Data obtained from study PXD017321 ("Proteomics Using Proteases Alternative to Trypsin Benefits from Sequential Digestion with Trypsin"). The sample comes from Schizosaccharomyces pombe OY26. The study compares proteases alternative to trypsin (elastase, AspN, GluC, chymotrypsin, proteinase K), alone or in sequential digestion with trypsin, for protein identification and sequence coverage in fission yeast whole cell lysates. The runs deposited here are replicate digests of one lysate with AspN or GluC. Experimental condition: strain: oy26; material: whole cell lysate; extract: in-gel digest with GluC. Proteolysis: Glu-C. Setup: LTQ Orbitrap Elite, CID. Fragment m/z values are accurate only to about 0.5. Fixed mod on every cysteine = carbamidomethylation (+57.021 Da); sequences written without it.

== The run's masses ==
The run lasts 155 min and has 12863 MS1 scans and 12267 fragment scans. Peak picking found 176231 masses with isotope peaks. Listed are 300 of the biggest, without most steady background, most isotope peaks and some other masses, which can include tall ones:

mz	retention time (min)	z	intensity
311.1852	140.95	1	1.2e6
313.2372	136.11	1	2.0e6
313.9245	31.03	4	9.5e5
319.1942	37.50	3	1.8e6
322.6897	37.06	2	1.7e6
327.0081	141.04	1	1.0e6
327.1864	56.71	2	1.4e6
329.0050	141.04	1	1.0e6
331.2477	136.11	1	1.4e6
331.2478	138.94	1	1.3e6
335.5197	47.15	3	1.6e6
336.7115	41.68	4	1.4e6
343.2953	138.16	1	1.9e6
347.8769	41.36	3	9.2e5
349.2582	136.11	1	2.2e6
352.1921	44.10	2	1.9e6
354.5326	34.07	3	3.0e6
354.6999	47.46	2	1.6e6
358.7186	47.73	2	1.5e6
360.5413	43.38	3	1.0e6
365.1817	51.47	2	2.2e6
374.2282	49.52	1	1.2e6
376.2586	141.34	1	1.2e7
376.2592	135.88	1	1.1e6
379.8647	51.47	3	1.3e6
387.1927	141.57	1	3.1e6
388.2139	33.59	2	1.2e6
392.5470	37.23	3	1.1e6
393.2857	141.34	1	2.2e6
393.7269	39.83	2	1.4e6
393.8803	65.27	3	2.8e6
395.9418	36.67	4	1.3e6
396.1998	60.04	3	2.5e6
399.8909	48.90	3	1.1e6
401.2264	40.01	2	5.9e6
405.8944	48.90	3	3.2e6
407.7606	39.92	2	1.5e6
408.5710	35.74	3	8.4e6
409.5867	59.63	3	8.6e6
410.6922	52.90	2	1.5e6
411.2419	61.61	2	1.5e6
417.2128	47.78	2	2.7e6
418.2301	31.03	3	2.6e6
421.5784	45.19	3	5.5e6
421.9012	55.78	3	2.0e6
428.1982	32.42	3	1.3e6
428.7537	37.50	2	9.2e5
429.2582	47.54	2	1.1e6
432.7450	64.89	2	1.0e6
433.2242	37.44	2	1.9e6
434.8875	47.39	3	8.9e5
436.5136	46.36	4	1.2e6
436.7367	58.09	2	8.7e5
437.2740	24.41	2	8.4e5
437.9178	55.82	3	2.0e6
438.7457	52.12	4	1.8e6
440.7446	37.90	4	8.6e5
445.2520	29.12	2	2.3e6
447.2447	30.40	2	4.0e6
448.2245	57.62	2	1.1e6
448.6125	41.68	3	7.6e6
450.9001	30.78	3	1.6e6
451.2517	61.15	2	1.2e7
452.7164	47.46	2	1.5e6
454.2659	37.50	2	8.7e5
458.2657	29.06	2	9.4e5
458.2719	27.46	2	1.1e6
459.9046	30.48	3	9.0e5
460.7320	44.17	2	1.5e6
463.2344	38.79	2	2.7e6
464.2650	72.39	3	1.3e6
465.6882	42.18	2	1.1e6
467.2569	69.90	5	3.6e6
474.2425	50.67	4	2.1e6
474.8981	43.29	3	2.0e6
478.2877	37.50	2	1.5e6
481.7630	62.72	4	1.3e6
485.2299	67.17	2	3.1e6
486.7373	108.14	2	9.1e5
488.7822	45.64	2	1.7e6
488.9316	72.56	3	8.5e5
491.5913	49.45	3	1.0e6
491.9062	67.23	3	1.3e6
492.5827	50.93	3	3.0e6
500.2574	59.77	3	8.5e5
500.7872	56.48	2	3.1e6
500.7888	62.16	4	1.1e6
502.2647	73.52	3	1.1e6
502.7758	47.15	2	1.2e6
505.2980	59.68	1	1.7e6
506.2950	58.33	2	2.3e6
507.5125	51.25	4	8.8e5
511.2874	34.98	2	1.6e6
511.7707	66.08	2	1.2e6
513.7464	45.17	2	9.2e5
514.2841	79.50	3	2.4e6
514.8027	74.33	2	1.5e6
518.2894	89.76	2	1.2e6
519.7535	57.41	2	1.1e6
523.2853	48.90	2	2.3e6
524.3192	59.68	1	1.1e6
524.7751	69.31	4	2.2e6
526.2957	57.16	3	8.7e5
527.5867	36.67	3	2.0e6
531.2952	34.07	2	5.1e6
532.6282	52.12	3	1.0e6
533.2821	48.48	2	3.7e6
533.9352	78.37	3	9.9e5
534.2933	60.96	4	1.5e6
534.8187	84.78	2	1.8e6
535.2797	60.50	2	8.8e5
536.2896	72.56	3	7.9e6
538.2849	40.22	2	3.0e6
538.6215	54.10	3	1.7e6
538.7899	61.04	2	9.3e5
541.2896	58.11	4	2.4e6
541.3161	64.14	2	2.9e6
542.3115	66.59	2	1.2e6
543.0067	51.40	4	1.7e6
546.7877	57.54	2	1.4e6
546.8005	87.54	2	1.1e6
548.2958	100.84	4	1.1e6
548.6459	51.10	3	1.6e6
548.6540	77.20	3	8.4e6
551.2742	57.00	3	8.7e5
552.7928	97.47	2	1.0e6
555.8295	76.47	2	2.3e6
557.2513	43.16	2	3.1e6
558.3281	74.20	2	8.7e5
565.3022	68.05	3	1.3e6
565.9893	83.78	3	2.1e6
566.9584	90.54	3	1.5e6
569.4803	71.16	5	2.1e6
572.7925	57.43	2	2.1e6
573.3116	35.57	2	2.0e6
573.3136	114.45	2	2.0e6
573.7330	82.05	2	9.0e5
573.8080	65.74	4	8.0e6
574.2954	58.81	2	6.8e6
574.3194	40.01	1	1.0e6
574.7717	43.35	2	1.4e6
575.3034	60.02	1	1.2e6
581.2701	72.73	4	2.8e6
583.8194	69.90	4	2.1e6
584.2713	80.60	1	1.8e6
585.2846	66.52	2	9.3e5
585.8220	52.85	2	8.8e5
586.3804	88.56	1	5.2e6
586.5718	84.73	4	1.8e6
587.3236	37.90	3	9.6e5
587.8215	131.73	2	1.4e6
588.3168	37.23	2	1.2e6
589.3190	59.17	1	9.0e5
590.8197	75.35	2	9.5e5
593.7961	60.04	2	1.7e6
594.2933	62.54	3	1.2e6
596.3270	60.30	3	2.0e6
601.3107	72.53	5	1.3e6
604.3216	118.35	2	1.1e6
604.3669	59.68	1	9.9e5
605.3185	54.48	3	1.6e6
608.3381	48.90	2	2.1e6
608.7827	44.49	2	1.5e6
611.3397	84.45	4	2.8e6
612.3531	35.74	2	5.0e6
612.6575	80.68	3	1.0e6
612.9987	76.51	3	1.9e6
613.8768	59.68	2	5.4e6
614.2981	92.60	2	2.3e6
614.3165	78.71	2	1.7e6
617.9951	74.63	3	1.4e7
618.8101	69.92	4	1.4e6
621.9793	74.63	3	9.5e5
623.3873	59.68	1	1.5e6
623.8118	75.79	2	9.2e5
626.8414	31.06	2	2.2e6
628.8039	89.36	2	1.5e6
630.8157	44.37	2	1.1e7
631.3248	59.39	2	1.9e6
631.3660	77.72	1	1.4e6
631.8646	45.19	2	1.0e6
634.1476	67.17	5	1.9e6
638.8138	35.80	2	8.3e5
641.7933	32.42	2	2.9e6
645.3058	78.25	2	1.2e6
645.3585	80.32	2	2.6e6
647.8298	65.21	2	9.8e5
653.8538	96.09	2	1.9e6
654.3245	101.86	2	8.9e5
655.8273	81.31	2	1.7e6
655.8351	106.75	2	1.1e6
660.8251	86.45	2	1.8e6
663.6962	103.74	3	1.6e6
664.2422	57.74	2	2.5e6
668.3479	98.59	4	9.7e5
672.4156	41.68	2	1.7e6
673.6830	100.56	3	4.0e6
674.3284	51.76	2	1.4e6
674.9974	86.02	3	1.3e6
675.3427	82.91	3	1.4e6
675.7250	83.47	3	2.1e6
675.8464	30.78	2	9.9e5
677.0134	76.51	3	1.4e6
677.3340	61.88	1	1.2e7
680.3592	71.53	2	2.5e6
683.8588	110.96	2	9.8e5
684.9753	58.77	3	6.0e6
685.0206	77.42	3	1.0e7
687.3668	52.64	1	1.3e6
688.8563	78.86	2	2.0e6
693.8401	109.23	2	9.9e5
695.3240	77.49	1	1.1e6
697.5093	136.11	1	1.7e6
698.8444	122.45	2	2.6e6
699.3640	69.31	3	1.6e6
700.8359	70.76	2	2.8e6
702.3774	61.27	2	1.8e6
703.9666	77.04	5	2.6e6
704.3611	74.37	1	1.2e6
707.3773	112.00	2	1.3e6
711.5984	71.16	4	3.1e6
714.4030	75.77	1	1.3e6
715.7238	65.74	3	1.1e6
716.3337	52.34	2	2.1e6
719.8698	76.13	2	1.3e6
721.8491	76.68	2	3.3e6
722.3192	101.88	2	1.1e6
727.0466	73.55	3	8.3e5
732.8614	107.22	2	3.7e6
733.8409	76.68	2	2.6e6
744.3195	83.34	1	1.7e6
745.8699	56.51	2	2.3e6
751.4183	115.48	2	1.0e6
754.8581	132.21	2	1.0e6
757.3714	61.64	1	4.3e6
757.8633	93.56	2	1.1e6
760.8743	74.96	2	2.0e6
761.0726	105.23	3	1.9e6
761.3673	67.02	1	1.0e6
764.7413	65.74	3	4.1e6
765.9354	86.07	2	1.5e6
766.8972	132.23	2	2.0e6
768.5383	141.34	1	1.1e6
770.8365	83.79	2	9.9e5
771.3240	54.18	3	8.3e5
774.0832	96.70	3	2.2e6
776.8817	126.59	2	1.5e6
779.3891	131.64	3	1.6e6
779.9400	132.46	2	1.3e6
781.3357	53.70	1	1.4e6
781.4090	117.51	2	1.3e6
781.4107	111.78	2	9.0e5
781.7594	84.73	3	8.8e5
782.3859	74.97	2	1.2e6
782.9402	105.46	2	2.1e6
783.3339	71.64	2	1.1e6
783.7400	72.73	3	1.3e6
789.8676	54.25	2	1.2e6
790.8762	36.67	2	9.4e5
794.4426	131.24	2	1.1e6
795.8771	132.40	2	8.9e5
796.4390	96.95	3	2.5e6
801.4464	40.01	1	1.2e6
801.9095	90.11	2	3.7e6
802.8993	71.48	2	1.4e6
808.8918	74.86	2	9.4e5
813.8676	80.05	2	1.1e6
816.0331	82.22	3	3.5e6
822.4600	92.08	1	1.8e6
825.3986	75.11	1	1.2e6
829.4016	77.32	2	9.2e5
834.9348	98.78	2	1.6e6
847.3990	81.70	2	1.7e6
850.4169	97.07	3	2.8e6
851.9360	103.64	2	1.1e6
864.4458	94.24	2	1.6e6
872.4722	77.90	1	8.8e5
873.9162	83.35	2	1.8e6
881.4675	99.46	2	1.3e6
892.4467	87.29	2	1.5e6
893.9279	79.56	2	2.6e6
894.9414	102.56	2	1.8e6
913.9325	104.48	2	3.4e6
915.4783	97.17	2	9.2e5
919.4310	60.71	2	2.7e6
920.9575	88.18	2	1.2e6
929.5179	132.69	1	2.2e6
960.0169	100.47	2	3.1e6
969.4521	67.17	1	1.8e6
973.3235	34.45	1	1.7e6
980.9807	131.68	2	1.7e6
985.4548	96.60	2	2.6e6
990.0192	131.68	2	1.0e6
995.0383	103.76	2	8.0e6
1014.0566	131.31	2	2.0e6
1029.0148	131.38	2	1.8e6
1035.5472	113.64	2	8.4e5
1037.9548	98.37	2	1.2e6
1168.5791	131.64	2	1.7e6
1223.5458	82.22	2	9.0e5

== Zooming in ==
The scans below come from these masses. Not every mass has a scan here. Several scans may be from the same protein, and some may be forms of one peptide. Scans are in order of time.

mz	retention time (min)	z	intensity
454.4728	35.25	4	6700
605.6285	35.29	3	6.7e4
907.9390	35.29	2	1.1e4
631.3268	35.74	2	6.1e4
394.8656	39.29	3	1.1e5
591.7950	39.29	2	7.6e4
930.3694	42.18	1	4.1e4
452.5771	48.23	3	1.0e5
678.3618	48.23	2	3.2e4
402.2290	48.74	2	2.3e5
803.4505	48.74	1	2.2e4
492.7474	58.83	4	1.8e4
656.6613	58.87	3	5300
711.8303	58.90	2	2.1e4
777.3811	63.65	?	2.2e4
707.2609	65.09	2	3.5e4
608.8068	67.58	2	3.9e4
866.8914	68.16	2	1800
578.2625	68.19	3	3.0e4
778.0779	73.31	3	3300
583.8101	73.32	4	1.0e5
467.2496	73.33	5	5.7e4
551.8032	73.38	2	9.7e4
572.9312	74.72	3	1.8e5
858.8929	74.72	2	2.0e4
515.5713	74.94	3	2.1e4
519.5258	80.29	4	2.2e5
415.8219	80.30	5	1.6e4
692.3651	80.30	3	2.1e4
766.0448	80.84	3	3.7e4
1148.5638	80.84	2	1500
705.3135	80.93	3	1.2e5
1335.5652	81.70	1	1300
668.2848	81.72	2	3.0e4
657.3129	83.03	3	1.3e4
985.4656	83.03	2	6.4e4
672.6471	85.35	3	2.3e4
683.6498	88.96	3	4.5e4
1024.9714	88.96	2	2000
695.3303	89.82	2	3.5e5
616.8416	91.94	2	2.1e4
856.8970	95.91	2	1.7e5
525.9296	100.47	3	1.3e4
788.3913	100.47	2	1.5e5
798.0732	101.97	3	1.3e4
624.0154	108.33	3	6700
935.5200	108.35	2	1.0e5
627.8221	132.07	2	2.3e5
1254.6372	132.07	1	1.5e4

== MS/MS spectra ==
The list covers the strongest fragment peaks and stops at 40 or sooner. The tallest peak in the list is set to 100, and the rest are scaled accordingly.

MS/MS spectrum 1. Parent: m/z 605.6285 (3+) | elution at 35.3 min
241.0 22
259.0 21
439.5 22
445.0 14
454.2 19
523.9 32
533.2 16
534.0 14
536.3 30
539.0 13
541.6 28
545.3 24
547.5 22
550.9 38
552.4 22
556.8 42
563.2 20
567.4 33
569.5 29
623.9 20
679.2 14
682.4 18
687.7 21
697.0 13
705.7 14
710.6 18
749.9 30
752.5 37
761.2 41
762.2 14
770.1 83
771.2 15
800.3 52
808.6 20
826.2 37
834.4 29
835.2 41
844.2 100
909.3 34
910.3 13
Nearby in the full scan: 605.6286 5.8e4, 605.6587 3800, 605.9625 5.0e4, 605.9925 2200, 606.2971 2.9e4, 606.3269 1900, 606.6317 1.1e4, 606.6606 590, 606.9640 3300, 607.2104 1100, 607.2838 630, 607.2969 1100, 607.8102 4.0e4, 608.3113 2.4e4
Candidate peptides:
* KAQQILSHCNKTEEE, probability 99%
Peak assignments: 844.2 y14++ | 770.1 b13++ | 556.8 b14+++ | 909.3 y7 | 567.4 y9++ | 523.9 y8++ | 569.5 b5 | 834.4 b14++ | 552.4 b5-NH3 | 808.6 y13++ | 623.9 y10++ | 563.2 y14+++ | 454.2 b8++ or y11+++ | 682.4 b6 | 705.7 b12++ | 910.3 y7 13C

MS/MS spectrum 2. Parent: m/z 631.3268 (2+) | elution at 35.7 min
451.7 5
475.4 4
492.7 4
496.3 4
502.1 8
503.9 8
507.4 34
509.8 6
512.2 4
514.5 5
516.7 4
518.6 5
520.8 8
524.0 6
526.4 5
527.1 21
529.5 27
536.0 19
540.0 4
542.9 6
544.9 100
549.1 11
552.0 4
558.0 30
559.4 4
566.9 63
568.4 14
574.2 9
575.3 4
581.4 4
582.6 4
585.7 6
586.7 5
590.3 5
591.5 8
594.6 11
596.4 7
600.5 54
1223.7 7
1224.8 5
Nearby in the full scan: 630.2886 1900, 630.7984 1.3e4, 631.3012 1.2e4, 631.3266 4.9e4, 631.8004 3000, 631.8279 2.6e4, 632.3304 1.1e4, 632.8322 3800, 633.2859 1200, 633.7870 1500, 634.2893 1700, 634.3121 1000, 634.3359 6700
Candidate peptides: unidentified

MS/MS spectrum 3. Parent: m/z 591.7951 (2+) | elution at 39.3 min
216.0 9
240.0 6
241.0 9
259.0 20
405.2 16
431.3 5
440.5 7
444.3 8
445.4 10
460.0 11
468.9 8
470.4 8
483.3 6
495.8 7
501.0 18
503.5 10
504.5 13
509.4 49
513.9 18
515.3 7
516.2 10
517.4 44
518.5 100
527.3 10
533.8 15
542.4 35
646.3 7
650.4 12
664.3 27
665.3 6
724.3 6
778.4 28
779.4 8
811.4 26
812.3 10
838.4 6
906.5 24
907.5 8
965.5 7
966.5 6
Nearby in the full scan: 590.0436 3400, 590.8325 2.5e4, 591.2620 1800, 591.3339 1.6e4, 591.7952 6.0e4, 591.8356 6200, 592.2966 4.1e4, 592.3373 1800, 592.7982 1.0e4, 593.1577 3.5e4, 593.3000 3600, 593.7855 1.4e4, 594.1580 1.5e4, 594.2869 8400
Candidate peptides:
* VGSKFMQKEE, probability 99%
Peak assignments: 518.5 b9++ | 509.4 b9-H2O++ | 542.4 y9++ | 778.4 b7 | 664.3 y5 | 811.4 y6 | 906.5 b8 | 259.0 y2-H2O | 513.9 y8++ | 405.2 y3 | 650.4 b6 | 812.3 y6 13C | 516.2 y4-NH3 | 216.0 a3 | 907.5 b8 13C | 470.4 y7++ | 779.4 b7 13C | 646.3 y5-H2O | 515.3 y4-H2O | 665.3 y5 13C

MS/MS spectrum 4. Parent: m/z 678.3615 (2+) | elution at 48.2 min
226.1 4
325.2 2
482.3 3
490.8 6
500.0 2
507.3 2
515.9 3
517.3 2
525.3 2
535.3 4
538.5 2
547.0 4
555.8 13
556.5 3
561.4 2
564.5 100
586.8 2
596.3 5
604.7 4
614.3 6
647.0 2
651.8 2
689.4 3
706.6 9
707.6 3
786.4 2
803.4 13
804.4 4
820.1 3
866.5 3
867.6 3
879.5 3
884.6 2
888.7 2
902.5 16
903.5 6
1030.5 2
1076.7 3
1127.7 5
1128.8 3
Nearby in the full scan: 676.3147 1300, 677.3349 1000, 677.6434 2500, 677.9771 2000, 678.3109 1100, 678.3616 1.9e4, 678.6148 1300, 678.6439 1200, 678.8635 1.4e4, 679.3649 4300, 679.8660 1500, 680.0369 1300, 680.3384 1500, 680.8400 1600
Candidate peptides:
* EVPKVNKEGLNE, probability 99%
Peak assignments: 564.5 y10++ | 902.5 y8 | 803.4 y7 | 555.8 y10-H2O++ or y10-NH3++ | 903.5 y8 13C | 1127.7 y10 | 804.4 y7 13C | 535.3 b5-H2O | 515.9 y9++ | 1128.8 y10 13C | 689.4 y6 | 1076.7 b10-H2O | 1030.5 y9 | 884.6 y8-H2O | 561.4 y5

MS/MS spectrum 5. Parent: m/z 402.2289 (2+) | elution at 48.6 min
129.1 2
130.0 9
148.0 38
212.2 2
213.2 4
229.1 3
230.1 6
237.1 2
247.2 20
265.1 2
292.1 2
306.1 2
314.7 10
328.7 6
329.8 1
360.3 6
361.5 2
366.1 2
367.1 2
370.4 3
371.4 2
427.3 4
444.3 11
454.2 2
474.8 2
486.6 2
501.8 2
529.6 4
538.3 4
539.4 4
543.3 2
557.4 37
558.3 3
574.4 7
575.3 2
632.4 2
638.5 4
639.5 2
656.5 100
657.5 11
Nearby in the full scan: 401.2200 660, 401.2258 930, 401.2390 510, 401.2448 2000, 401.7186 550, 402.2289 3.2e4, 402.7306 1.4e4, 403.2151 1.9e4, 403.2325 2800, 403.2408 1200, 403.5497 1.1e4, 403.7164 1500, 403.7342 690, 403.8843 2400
Candidate peptides:
* TKDVLVE, probability 95%
Peak assignments: 656.5 b6 | 148.0 y1 | 557.4 b5 | 247.2 y2 | 444.3 b4 | 657.5 b6 13C | 130.0 y1-H2O | 574.4 y5 | 360.3 y3 | 427.3 b4-NH3 | 638.5 b6-H2O | 213.2 b2-NH3 | 558.3 b5 13C | 229.1 y2-H2O | 575.3 y5 13C

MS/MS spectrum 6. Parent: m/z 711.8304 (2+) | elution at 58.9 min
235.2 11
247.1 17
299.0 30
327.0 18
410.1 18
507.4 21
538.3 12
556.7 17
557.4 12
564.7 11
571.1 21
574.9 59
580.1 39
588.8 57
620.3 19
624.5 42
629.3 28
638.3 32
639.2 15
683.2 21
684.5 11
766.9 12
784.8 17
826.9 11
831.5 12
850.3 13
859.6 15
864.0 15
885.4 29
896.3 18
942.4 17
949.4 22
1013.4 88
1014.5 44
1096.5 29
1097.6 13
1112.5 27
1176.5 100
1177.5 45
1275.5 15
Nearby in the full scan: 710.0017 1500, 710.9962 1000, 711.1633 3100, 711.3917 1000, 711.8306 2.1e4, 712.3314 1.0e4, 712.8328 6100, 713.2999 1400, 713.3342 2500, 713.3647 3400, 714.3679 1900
Candidate peptides:
* YYAERTTGAYVE, probability 99%
Peak assignments: 1176.5 b10 | 1013.4 b9 | 588.8 b10++ | 1177.5 b10 13C | 1014.5 b9 13C | 638.3 b11++ | 299.0 a2 | 1096.5 y10 | 885.4 b7 | 683.2 b5 | 507.4 b9++ | 896.3 y8 | 327.0 b2 | 410.1 y3 | 942.4 b8 | 247.1 y2 | 1275.5 b11 | 1097.6 y10 13C | 538.3 y5

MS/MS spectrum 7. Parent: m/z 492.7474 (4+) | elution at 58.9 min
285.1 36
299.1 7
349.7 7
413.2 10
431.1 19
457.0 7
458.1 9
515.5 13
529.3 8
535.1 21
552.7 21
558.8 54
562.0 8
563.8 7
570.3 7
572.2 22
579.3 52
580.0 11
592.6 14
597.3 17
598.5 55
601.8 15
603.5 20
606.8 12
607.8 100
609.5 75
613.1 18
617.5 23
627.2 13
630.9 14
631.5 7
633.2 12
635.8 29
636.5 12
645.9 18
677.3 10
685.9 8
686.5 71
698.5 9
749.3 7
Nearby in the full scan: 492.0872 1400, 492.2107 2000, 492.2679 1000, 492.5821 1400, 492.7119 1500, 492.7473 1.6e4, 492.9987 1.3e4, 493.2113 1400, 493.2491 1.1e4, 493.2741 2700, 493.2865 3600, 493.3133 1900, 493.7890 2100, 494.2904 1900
Candidate peptides:
* AANRAITLGDRNPHDAFE, probability 99%
Peak assignments: 607.8 b17+++ | 609.5 y16+++ | 686.5 y12++ | 558.8 b16+++ | 579.3 y10++ | 635.8 y11++ | 597.3 b6 | 633.2 y17+++ | 413.2 b4 | 458.1 y12+++ | 698.5 b7 | 299.1 b6++ | 349.7 b7++

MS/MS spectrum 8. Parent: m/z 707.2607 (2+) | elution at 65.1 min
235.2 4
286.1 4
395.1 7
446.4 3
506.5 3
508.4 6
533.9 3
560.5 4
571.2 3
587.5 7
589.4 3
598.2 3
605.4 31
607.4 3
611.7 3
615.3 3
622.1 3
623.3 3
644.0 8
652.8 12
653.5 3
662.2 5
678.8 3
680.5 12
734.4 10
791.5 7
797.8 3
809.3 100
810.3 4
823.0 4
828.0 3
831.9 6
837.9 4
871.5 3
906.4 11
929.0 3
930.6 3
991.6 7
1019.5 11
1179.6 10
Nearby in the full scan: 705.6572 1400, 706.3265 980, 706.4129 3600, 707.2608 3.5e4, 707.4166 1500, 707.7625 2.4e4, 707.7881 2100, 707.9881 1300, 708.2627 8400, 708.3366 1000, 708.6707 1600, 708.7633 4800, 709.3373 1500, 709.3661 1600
Candidate peptides:
* VDCTEEGDLCSE, probability 99%
Peak assignments: 809.3 y7 | 605.4 b5 | 680.5 y6 | 906.4 b8 | 1019.5 b9 | 734.4 b6 | 1179.6 b10 | 587.5 b5-H2O | 395.1 y3 | 991.6 a9 | 508.4 y4 | 662.2 y6-H2O | 810.3 y7 13C | 235.2 y2

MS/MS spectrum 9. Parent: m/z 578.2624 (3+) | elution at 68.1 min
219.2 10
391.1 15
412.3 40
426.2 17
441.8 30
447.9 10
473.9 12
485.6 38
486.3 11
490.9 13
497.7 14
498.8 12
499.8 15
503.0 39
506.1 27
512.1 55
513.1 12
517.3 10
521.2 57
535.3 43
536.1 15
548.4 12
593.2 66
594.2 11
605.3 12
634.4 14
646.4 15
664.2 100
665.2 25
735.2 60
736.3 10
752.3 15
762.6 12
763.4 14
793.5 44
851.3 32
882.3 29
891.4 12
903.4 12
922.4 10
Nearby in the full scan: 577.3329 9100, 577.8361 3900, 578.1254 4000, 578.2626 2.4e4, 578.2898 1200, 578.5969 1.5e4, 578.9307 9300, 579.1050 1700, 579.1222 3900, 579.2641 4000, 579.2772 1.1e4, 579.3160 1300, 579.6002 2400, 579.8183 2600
Candidate peptides:
* VM[+15.9949]KDDFVFAASDDKE, probability 99%
Peak assignments: 664.2 y6 | 593.2 y5 | 735.2 y7 | 793.5 b14++ | 535.3 b9++ | 851.3 b7 | 441.8 y8++ | 882.3 y8 | 506.1 y4 | 665.2 y6 13C | 426.2 b7++ | 391.1 y3 | 499.8 b8++ | 752.3 b6 | 605.3 b5 or b11-H2O++ | 594.2 y5 13C | 736.3 y7 13C | 219.2 a2

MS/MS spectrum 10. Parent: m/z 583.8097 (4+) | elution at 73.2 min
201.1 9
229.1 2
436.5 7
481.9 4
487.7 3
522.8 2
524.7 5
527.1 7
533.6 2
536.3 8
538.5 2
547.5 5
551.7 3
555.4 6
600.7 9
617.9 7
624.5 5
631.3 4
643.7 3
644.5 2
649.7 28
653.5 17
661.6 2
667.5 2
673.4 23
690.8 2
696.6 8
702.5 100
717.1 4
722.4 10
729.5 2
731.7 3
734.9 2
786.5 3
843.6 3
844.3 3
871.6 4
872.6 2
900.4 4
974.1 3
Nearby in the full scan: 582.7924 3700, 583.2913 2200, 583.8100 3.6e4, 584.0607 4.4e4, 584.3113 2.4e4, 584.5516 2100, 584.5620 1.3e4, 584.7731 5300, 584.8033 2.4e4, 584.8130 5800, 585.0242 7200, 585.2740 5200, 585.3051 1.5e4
Candidate peptides:
* DLSAFIDKHASFEPIKKEKE, probability 99%
Peak assignments: 702.5 y18+++ | 649.7 y16+++ | 673.4 y17+++ | 653.5 y11++ | 722.4 y12++ or b13-H2O++ | 201.1 a2 | 600.7 y15+++ or b16+++ | 617.9 y10++ | 871.6 y7 | 843.6 y14++ | 872.6 y7 13C | 229.1 b2

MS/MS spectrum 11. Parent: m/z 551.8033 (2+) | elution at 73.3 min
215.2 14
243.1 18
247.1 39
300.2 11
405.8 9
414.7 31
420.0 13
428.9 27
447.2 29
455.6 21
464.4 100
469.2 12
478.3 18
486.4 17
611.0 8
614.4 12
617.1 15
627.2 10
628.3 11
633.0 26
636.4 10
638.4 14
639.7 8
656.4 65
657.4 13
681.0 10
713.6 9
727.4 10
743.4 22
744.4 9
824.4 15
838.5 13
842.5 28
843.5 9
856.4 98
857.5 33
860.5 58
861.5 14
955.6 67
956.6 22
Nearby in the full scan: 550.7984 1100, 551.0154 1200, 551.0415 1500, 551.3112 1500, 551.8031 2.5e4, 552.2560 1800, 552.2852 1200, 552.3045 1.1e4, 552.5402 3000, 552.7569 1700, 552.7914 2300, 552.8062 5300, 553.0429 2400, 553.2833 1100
Candidate peptides:
* LEKDGISLVE, probability 99%
Peak assignments: 856.4 b8 | 955.6 b9 | 656.4 b6 | 860.5 y8 | 247.1 y2 | 857.5 b8 13C | 447.2 y4 | 428.9 b8++ | 956.6 b9 13C | 743.4 b7 | 243.1 b2 | 478.3 b9++ | 486.4 y9-H2O++ or b4 | 861.5 y8 13C | 657.4 b6 13C | 838.5 b8-H2O | 469.2 b4-NH3 | 628.3 a6 | 744.4 b7 13C

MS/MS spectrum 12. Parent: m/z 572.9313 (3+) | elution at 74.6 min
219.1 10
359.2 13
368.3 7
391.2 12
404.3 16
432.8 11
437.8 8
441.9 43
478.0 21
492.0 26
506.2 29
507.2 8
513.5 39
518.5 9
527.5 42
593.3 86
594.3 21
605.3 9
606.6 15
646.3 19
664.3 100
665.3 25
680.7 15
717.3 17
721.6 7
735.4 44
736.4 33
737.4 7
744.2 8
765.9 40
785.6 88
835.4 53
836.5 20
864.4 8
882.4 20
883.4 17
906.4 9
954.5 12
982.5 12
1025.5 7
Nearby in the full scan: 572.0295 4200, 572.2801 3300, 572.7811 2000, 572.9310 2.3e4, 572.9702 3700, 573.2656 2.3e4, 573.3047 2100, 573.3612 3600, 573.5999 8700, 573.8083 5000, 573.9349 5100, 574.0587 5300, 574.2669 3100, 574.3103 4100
Relative to scan 9, the neutral mass is about 15.99 Da lighter. Recurring here: that scan's y3, y4, y5, y6, y7, y8 and y8++. Moved by the same mass, divided by the ion's charge: that scan's b7 to 835.4, b8++ to 492.0, b9++ to 527.5, b14++ to 785.6.
Candidate peptides:
* VMKDDFVFAASDDKE, probability 99%
Peak assignments: 664.3 y6 | 785.6 b14++ | 593.3 y5 | 835.4 b7 | 735.4 y7 | 441.9 y8++ | 527.5 b9++ | 506.2 y4 | 492.0 b8++ | 665.3 y6 13C | 594.3 y5 13C | 882.4 y8 | 836.5 b7 13C | 646.3 y6-H2O | 717.3 y7-H2O | 606.6 b11++ | 359.2 b3 | 391.2 y3 | 982.5 b8 | 432.8 y8-H2O++ | 744.2 y13++ | 864.4 y8-H2O | 507.2 y4 13C | 1025.5 a9 | 721.6 b13++ | 368.3 y7++

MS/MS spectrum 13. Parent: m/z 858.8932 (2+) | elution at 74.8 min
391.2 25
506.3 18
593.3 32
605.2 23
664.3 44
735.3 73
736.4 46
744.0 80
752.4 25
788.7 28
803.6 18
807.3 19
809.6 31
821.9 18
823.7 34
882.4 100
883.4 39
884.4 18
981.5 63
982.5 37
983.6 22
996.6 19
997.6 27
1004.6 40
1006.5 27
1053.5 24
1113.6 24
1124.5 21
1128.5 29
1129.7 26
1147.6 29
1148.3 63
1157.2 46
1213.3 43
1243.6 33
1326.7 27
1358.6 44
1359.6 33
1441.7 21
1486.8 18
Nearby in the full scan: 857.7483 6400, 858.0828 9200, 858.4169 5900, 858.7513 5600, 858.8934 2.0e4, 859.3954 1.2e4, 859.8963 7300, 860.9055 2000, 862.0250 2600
Same neutral mass as scan 12, in a different charge state and at about the same time. Shared peaks include that scan's y3, y4, y5, y6, y7, y8 and y13++.
Candidate peptides:
* VMKDDFVFAASDDKE, probability 99%
Peak assignments: 882.4 y8 | 744.0 y13++ | 735.3 y7 | 981.5 y9 | 1358.6 y12 | 664.3 y6 | 883.4 y8 13C | 1243.6 y11 | 1359.6 y12 13C | 593.3 y5 | 809.6 y14++ | 1128.5 y10 | 1326.7 b12 | 1129.7 y10 13C | 391.2 y3 | 1053.5 b9 | 1124.5 b10 | 1441.7 b13 | 1486.8 y13 | 506.3 y4

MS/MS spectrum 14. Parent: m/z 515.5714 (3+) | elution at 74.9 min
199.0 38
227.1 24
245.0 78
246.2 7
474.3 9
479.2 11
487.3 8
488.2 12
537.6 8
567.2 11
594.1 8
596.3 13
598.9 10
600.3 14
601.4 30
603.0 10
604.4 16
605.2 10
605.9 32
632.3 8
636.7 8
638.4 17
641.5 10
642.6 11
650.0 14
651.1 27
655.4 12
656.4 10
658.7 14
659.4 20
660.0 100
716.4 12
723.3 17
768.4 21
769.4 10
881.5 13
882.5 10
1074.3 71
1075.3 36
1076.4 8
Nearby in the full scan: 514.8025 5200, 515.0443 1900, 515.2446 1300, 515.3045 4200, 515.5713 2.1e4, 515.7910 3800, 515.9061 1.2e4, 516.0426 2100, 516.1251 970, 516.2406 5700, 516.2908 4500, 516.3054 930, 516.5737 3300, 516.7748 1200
Candidate peptides: no peptide assigned

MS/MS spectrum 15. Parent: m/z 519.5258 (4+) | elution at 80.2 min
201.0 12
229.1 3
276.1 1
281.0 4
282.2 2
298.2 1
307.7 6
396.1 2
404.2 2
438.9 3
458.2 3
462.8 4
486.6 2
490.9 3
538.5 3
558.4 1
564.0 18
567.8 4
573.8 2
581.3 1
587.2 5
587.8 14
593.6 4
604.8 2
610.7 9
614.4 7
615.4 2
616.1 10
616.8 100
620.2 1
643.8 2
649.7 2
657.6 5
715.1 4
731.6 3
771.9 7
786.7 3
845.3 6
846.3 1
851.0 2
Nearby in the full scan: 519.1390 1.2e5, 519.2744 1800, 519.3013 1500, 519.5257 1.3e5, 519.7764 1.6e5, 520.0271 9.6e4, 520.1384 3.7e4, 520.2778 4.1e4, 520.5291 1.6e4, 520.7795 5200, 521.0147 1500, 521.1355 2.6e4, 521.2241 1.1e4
Relative to scan 10, the neutral mass is about 257.14 Da lighter. Recurring here: that scan's b2. Shifted by that mass, divided by the ion's charge: that scan's y7 to 614.4 (y5 here), y14++ to 715.1 (y12++ here), y16+++ to 564.0 (y14+++ here), y17+++ to 587.8 (y15+++ here), y18+++ to 616.8 (y16+++ here).
Candidate peptides:
* DLSAFIDKHASFEPIKKE, probability 99%
Peak assignments: 616.8 y16+++ | 564.0 y14+++ | 587.8 y15+++ | 201.0 a2 | 610.7 y16-H2O+++ or y16-NH3+++ | 614.4 y5 | 845.3 y14++ | 307.7 y5++ | 657.6 y11++ | 715.1 y12++ | 229.1 b2 | 731.6 b13++ | 615.4 y5 13C

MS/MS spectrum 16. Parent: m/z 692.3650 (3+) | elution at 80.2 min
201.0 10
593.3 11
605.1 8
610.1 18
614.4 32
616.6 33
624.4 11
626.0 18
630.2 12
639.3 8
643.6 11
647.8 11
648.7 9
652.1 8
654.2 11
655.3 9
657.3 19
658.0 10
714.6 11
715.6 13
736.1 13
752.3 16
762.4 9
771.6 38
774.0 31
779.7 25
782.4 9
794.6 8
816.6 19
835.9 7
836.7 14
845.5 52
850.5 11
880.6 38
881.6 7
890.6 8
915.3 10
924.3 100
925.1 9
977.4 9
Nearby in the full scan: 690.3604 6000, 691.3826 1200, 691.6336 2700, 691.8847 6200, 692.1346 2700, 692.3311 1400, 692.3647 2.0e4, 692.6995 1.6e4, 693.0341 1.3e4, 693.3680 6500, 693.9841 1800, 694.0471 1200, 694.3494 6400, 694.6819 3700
The same neutral mass as scan 15, at another charge and at about the same time. Recurring here: that scan's y5, y11++ and y16+++.
Candidate peptides:
* DLSAFIDKHASFEPIKKE, probability 99%
Peak assignments: 924.3 y16++ | 880.6 y15++ | 771.6 y13++ | 616.6 y16+++ | 614.4 y5 | 657.3 y11++ | 836.7 b15++ | 593.3 y10++ or b11++ | 654.2 y17+++ | 643.6 b17+++ | 201.0 a2 | 977.4 y8 | 762.4 b7 | 890.6 y7 or b8 | 835.9 y14-H2O++

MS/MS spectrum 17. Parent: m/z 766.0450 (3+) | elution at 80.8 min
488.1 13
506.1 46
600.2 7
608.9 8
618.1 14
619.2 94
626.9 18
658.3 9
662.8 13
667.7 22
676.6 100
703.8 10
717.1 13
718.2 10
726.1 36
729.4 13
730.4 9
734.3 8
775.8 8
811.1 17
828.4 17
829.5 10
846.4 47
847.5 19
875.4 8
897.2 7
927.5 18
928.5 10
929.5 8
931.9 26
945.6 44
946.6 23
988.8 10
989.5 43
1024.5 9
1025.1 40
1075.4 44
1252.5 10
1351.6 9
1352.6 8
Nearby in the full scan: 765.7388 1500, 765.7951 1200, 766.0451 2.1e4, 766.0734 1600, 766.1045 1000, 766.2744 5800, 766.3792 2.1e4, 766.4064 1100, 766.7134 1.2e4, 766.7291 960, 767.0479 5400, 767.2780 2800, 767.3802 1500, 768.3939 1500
Candidate peptides:
* KLAEEYSDDSNVVVAKIDATE, probability 99%
Peak assignments: 676.6 b12++ or y6 | 846.4 y8 | 1075.4 b20++ | 945.6 y9 | 726.1 b13++ | 931.9 b17++ | 946.6 y9 13C | 847.5 y8 13C | 927.5 y9-H2O | 626.9 b11++ | 828.4 y8-H2O | 811.1 b15++ | 717.1 b13-H2O++ or b20+++ | 729.4 y7-H2O or y14-H2O++ | 829.5 y8-H2O 13C | 928.5 y9-H2O 13C | 1252.5 b11 | 658.3 y6-H2O | 1351.6 b12 | 1024.5 b19++ | 875.4 b16++ | 1352.6 b12 13C | 734.3 b6 | 775.8 b14++

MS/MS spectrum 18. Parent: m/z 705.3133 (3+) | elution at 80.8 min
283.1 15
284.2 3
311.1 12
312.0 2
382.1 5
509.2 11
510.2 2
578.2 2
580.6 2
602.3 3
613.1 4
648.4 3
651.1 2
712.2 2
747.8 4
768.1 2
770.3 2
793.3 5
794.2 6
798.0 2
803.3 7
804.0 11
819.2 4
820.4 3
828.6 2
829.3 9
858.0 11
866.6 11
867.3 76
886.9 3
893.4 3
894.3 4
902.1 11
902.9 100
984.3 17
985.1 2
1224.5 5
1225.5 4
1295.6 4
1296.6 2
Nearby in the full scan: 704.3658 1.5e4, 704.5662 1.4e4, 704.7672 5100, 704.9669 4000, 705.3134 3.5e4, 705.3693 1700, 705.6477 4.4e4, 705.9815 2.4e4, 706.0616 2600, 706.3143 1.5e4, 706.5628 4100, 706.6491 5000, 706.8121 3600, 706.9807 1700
Candidate peptides:
* FYAPWCGHCKNLAPTYE, probability 90%
Peak assignments: 867.3 y14++ | 984.3 y16++ or b16++ | 283.1 a2 | 311.1 y2 or b2 | 902.1 y15++ or b15++ | 509.2 y4 | 858.0 y14-H2O++ | 803.3 b13++ | 382.1 b3

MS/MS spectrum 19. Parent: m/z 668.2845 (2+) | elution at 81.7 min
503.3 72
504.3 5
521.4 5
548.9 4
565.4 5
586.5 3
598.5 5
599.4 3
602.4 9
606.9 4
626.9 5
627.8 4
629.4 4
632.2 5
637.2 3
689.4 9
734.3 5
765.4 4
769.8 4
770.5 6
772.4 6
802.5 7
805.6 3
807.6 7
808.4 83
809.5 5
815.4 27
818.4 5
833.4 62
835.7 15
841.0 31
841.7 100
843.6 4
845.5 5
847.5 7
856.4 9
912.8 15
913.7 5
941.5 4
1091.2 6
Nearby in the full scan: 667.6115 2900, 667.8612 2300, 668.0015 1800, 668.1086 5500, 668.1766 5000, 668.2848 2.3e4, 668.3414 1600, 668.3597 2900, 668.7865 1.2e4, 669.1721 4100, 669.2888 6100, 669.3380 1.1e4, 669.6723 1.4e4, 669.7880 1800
Candidate peptides:
* MSDLAESVPEEE, probability 90%
Peak assignments: 503.3 y4 | 833.4 b8 | 815.4 b8-H2O | 689.4 y6 | 602.4 y5 | 734.3 b7 | 818.4 y7 | 504.3 y4 13C | 629.4 b6-H2O

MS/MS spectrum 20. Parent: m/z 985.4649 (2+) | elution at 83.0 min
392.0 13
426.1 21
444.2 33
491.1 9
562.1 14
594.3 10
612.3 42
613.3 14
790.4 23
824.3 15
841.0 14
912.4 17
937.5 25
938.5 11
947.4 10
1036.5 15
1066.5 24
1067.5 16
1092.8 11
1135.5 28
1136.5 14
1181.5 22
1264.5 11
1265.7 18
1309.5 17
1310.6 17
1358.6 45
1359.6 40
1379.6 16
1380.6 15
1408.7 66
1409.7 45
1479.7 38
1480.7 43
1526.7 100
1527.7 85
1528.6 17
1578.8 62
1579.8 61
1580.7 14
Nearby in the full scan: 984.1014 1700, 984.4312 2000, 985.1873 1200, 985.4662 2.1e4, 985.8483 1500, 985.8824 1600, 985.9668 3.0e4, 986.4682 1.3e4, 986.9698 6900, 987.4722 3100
Candidate peptides:
* KESVPAPDLEDQVAVEDE, probability 99%
Peak assignments: 1526.7 y14 | 1527.7 y14 13C | 1408.7 b13 | 1578.8 b15 | 1579.8 b15 13C | 1358.6 y12 | 1409.7 b13 13C | 1480.7 b14 13C | 612.3 b6 | 1359.6 y12 13C | 1479.7 b14 | 444.2 b4 | 937.5 b9 | 1066.5 b10 | 1181.5 b11 | 426.1 b4-H2O | 1309.5 b12 | 1310.6 b12 13C | 1067.5 b10 13C | 824.3 b8 | 562.1 y5 | 613.3 b6 13C | 392.0 y3 | 938.5 b9 13C | 594.3 b6-H2O | 491.1 y4

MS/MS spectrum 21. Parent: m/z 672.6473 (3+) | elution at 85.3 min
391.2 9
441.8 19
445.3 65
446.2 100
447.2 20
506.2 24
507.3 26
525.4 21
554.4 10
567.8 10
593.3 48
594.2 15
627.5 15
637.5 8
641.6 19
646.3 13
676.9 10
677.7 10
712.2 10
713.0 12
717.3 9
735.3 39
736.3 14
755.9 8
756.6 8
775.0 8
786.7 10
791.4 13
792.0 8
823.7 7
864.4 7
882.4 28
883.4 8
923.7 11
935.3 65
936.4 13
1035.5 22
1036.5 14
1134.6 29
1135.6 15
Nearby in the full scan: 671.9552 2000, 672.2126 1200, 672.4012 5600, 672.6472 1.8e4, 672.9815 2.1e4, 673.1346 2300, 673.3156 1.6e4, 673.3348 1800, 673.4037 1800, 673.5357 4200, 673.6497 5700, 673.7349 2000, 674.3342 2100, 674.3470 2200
Compared with scan 12, this peptide measures about 299.15 Da heavier. Shared peaks include scan 12's y3, y4, y5, y7, y8 and y8++. Moved by the same mass, divided by the ion's charge: scan 12's b7 to 1134.6 (b10 here), b8++ to 641.6 (b11++ here), b9++ to 676.9 (b12++ here), b11++ to 755.9 (b14++ here), b14++ to 935.3 (b17++ here).
Candidate peptides:
* VAEVMKDDFVFAASDDKE, probability 99%
Peak assignments: 935.3 b17++ | 593.3 y5 | 735.3 y7 | 1134.6 b10 | 882.4 y8 | 506.2 y4 | 1035.5 b9 | 641.6 b11++ | 441.8 y8++ | 594.2 y5 13C | 1135.6 b10 13C | 736.3 y7 13C | 1036.5 b9 13C | 646.3 y6-H2O | 923.7 y16++ | 676.9 b12++ | 567.8 b10++ | 712.2 b13++ | 391.2 y3 | 717.3 y7-H2O | 755.9 b14++ | 883.4 y8 13C | 864.4 y8-H2O

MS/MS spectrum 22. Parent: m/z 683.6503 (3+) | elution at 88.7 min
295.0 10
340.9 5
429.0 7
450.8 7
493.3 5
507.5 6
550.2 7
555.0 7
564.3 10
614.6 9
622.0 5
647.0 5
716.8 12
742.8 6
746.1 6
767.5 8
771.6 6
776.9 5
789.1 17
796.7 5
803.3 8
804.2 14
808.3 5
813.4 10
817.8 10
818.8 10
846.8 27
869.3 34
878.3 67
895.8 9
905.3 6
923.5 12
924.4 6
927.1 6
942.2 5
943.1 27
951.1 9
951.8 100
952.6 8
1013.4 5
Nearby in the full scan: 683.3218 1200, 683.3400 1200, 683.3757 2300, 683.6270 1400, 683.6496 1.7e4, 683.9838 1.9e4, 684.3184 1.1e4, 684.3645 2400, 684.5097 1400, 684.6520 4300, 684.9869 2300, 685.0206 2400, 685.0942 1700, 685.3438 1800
Candidate peptides:
* TYTHNWPLLDTSHSTFE, probability 99%
Peak assignments: 951.8 b16++ | 878.3 b15++ | 869.3 b15-H2O++ or b15-NH3++ | 923.5 y8 | 716.8 y12++ | 295.0 y2 | 818.8 b14-NH3++ or b14-H2O++ | 803.3 b6 | 450.8 b7++ | 905.3 y8-H2O | 924.4 y8 13C | 808.3 y7 | 1013.4 b8

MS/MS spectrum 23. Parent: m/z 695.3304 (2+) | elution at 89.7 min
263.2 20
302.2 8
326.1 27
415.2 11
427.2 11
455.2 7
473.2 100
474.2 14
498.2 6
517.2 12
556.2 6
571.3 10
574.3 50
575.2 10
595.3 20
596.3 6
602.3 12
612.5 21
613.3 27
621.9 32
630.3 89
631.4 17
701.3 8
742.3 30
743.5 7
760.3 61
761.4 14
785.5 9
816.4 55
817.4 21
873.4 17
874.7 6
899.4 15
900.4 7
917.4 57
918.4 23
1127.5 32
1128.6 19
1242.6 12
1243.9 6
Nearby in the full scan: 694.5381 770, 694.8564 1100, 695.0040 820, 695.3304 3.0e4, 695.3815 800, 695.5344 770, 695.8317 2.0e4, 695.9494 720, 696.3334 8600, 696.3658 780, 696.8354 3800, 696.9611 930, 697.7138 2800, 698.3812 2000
Candidate peptides:
* SKDWIADTPLDE, probability 99%
Peak assignments: 473.2 y4 | 630.3 b5 | 760.3 y7 | 917.4 b8 | 816.4 b7 | 574.3 y5 | 621.9 b11++ | 1127.5 b10 | 742.3 y7-H2O | 613.3 b5-NH3 | 918.4 b8 13C | 817.4 b7 13C | 263.2 y2 | 1128.6 b10 13C | 631.4 b5 13C | 873.4 y8 | 899.4 b8-H2O | 474.2 y4 13C | 761.4 y7 13C | 517.2 b4 | 1242.6 b11 | 602.3 a5 | 575.2 y5 13C | 701.3 b6 | 455.2 y4-H2O | 556.2 y5-H2O

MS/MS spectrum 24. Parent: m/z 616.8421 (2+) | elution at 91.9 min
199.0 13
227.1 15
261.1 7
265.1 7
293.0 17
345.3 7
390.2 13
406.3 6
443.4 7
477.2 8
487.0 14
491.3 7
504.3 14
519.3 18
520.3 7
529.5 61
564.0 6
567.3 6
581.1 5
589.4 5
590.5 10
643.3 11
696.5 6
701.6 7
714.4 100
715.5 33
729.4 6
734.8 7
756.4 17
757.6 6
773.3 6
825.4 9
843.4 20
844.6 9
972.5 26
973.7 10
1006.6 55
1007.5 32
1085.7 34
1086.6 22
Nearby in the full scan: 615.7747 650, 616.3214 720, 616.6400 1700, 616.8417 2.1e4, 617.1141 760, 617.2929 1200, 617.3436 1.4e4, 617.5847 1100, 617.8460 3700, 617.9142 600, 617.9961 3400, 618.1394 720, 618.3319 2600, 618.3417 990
Candidate peptides:
* ILYEPLKDLE, probability 98%
Peak assignments: 714.4 y6 | 1006.6 y8 | 1085.7 b9 | 715.5 y6 13C | 1007.5 y8 13C | 972.5 b8 | 1086.6 b9 13C | 843.4 y7 | 519.3 b4 | 227.1 b2 | 487.0 b8++ | 504.3 y4 | 390.2 b3 | 973.7 b8 13C | 825.4 y7-H2O | 844.6 y7 13C | 491.3 a4 | 520.3 b4 13C | 261.1 y2 | 729.4 b6 | 696.5 y6-H2O

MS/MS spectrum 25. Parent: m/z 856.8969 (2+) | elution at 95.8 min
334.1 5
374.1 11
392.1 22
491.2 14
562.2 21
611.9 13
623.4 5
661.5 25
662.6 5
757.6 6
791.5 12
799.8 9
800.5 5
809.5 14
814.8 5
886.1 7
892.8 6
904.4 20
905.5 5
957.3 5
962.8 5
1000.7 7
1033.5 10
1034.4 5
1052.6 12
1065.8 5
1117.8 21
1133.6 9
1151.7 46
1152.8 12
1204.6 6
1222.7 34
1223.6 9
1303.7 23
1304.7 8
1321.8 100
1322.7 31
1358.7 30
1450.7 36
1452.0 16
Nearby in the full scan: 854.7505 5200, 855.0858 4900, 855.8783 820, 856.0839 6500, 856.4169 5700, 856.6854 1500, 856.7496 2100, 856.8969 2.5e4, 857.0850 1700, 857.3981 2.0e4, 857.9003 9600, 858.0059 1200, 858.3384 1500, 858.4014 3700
Against scan 20, the neutral mass is about 257.14 Da lighter. Shared peaks include scan 20's y3, y4, y5 and y12. Moved by the same mass: that scan's b10 to 809.5 (b8 here), b12 to 1052.6 (b10 here), b13 to 1151.7 (b11 here), b14 to 1222.7 (b12 here), b15 to 1321.8 (b13 here).
Candidate peptides:
* SVPAPDLEDQVAVEDE, probability 99%
Peak assignments: 1321.8 b13 | 1151.7 b11 | 1450.7 b14 | 1222.7 b12 | 1322.7 b13 13C | 1358.7 y12 | 661.5 y6 | 1303.7 b13-H2O | 392.1 y3 | 562.2 y5 | 904.4 y8 | 809.5 b8 | 491.2 y4 | 1152.8 b11 13C | 791.5 b8-H2O | 1052.6 b10 | 374.1 y3-H2O | 1033.5 y9 | 1133.6 b11-H2O | 1223.6 b12 13C | 1204.6 b12-H2O | 662.6 y6 13C | 905.5 y8 13C

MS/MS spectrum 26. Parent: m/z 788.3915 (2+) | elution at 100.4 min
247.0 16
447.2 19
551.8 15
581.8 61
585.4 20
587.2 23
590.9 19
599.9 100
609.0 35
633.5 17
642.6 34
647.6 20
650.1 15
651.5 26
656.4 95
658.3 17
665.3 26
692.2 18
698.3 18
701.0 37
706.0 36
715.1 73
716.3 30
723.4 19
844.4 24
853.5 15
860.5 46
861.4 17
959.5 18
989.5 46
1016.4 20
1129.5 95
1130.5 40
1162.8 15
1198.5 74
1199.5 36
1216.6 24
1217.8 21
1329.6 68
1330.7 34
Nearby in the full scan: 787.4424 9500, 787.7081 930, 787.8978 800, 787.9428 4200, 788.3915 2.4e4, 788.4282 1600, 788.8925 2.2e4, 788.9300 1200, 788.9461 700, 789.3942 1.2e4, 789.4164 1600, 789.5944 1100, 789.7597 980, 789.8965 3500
Relative to scan 11, the neutral mass is about 473.18 Da heavier. Shared peaks include scan 11's y2, y4 and y8. Shifted by that mass, divided by the ion's charge: that scan's b2 to 716.3 (b7 here), b6 to 1129.5 (b11 here), b7 to 1216.6 (b12 here), b8 to 1329.6 (b13 here), b9++ to 715.1 (b14++ here).
Candidate peptides:
* SAADELEKDGISLVE, probability 99%
Peak assignments: 1129.5 b11 | 1198.5 b12-H2O | 715.1 b14++ | 1329.6 b13 | 860.5 y8 | 989.5 y9 | 1130.5 b11 13C | 1199.5 b12-H2O 13C | 609.0 b12++ | 1330.7 b13 13C | 716.3 b7 | 1216.6 b12 | 844.4 b8 | 587.2 b6 | 1016.4 b10 | 447.2 y4 | 698.3 b7-H2O | 959.5 b9 | 861.4 y8 13C | 247.0 y2 | 551.8 y10++

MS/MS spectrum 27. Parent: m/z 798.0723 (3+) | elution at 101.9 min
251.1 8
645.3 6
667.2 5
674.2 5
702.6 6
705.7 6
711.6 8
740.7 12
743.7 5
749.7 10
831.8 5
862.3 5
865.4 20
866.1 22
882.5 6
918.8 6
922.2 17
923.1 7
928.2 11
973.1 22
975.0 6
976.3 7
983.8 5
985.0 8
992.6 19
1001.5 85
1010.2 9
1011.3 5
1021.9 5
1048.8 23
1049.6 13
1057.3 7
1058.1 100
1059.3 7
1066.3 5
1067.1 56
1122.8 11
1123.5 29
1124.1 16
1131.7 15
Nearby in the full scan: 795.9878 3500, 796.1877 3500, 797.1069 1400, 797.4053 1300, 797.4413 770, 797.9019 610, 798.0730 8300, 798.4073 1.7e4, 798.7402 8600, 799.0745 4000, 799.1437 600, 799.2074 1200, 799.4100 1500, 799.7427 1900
Candidate peptides:
* MFLGTIYSFKTNTRTPCLLE, probability 99%
Peak assignments: 1001.5 y17++ | 1123.5 b19++ | 1048.8 y18-H2O++ | 865.4 y14++ | 922.2 y15++ | 740.7 y12++ | 1010.2 b17++ | 711.6 b18+++ | 251.1 a2 | 702.6 b12++ | 667.2 y11++

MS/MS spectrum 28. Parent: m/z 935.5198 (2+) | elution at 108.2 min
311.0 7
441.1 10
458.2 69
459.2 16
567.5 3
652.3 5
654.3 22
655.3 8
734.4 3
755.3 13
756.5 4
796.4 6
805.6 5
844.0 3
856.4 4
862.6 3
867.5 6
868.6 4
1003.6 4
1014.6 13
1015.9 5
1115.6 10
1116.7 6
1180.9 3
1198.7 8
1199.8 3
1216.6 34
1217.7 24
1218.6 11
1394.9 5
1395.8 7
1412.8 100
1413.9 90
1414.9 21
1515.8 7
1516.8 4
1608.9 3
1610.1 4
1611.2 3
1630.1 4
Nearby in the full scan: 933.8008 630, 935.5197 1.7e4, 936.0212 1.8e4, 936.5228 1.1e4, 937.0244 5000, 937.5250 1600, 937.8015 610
Candidate peptides:
* IKLPSLGSAFTTPVPVNE, probability 99%
Peak assignments: 1412.8 b14 | 1413.9 b14 13C | 458.2 y4 | 1216.6 b12 | 1217.7 b12 13C | 654.3 y6 | 459.2 y4 13C | 1014.6 b10 | 755.3 y7 | 1115.6 b11 | 441.1 y4-NH3 | 1198.7 b12-H2O | 655.3 y6 13C | 1515.8 y15 | 1395.8 b14-NH3 | 867.5 b9 | 1116.7 b11 13C | 796.4 b8 | 652.3 b6 | 1394.9 b14-H2O | 856.4 y8 | 1003.6 y9 | 756.5 y7 13C | 868.6 b9 13C | 1516.8 y15 13C | 1608.9 b16

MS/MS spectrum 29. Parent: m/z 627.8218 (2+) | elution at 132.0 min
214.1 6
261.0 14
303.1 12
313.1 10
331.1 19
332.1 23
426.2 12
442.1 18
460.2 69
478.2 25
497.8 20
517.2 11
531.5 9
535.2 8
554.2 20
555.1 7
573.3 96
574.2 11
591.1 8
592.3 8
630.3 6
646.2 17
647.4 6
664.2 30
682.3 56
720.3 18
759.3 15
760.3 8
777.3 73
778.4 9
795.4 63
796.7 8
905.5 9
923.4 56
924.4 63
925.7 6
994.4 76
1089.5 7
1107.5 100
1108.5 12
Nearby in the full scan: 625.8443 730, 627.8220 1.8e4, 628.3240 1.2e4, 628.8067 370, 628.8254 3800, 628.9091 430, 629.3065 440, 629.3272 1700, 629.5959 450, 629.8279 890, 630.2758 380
Candidate peptides:
* SSGVFGFLQALE, probability 99%
Peak assignments: 1107.5 b11 | 573.3 y5 | 994.4 b10 | 777.3 y7 | 460.2 y4 | 924.4 y8 | 795.4 b8 | 923.4 b9 | 682.3 b7 | 664.2 b7-H2O | 478.2 b5 | 332.1 y3 | 331.1 b4 | 720.3 y6 | 442.1 y4-H2O | 759.3 y7-H2O | 261.0 y2 | 1108.5 b11 13C | 303.1 a4 | 574.2 y5 13C | 517.2 b6-H2O | 313.1 b4-H2O | 905.5 b9-H2O | 778.4 y7 13C | 535.2 b6 | 760.3 y7-H2O 13C | 1089.5 b11-H2O | 214.1 b3-H2O

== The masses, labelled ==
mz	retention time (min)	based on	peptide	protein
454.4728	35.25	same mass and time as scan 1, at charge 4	KAQQILSHCNKTEEE	SPBPJ4664.04
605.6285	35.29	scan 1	KAQQILSHCNKTEEE	SPBPJ4664.04
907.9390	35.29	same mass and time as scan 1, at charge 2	KAQQILSHCNKTEEE	SPBPJ4664.04
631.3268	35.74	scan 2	unknown	-
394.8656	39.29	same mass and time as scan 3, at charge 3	VGSKFMQKEE	SPAC2E11.16c
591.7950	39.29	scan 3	VGSKFMQKEE	SPAC2E11.16c
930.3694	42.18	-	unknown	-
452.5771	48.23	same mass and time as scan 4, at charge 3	EVPKVNKEGLNE	SPAC1F5.02
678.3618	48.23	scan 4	EVPKVNKEGLNE	SPAC1F5.02
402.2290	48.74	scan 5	TKDVLVE	SPAC1F5.02
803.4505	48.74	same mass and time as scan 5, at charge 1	TKDVLVE	SPAC1F5.02
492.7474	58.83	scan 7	AANRAITLGDRNPHDAFE	SPBPJ4664.04
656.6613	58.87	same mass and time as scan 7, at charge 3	AANRAITLGDRNPHDAFE	SPBPJ4664.04
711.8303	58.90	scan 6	YYAERTTGAYVE	SPAC2E11.16c
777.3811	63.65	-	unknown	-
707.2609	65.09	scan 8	VDCTEEGDLCSE	SPAC1F5.02
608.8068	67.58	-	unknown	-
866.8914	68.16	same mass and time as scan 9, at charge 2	VM[+15.9949]KDDFVFAASDDKE	SPAC1F5.02
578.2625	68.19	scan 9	VM[+15.9949]KDDFVFAASDDKE	SPAC1F5.02
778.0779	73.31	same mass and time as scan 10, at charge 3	DLSAFIDKHASFEPIKKEKE	SPAC1F5.02
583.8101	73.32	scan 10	DLSAFIDKHASFEPIKKEKE	SPAC1F5.02
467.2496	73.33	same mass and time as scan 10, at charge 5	DLSAFIDKHASFEPIKKEKE	SPAC1F5.02
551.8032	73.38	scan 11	LEKDGISLVE	SPAC1F5.02
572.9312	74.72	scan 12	VMKDDFVFAASDDKE	SPAC1F5.02
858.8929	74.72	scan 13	VMKDDFVFAASDDKE	SPAC1F5.02
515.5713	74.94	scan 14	unknown	-
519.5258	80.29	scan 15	DLSAFIDKHASFEPIKKE	SPAC1F5.02
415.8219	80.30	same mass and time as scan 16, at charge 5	DLSAFIDKHASFEPIKKE	SPAC1F5.02
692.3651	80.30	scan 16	DLSAFIDKHASFEPIKKE	SPAC1F5.02
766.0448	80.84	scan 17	KLAEEYSDDSNVVVAKIDATE	SPAC1F5.02
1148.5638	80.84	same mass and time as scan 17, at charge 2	KLAEEYSDDSNVVVAKIDATE	SPAC1F5.02
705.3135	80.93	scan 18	FYAPWCGHCKNLAPTYE	SPAC1F5.02
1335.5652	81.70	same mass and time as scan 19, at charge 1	MSDLAESVPEEE	SPBPJ4664.04
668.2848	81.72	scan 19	MSDLAESVPEEE	SPBPJ4664.04
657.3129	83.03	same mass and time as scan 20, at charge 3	KESVPAPDLEDQVAVEDE	SPAC1F5.02
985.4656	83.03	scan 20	KESVPAPDLEDQVAVEDE	SPAC1F5.02
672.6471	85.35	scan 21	VAEVMKDDFVFAASDDKE	SPAC1F5.02
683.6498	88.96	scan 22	TYTHNWPLLDTSHSTFE	SPBPJ4664.04
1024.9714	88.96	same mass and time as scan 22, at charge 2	TYTHNWPLLDTSHSTFE	SPBPJ4664.04
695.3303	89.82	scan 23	SKDWIADTPLDE	SPAC2E11.16c
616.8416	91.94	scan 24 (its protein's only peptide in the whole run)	ILYEPLKDLE	SPAC17C9.14 (rests on one peptide)
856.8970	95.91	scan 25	SVPAPDLEDQVAVEDE	SPAC1F5.02
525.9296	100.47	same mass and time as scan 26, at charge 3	SAADELEKDGISLVE	SPAC1F5.02
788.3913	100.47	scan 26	SAADELEKDGISLVE	SPAC1F5.02
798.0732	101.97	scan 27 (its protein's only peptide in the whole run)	MFLGTIYSFKTNTRTPCLLE	SPBC460.02c (rests on one peptide)
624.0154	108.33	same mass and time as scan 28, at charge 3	IKLPSLGSAFTTPVPVNE	SPBPJ4664.04
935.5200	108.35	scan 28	IKLPSLGSAFTTPVPVNE	SPBPJ4664.04
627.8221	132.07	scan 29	SSGVFGFLQALE	SPAC2E11.16c
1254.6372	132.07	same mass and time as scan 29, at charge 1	SSGVFGFLQALE	SPAC2E11.16c

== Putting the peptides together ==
- Scans 1, 7, 19, 22 and 28: 5 peptides of Putative coatomer subunit alpha (SPBPJ4664.04, Q96WV5). These scans cover residues 777-826, 864-875 and 1127-1144 of its 1207 residues.
- Scans 3, 6, 23 and 29: 4 peptides of Putative alpha,alpha-trehalose-phosphate synthase [UDP-forming] 106 kDa subunit (SPAC2E11.16c, O14081). These scans cover residues 27-48, 796-807 and 928-939 of its 944 residues.
- Scans 4, 5, 8, 9, 10, 11, 12, 13, 15, 16, 17, 18, 20, 21, 25 and 26: 13 peptides of Putative protein disulfide-isomerase C1F5.02 (SPAC1F5.02, Q10057). These scans cover residues 23-34, 63-89, 167-184, 373-417 and 452-487 of its 492 residues.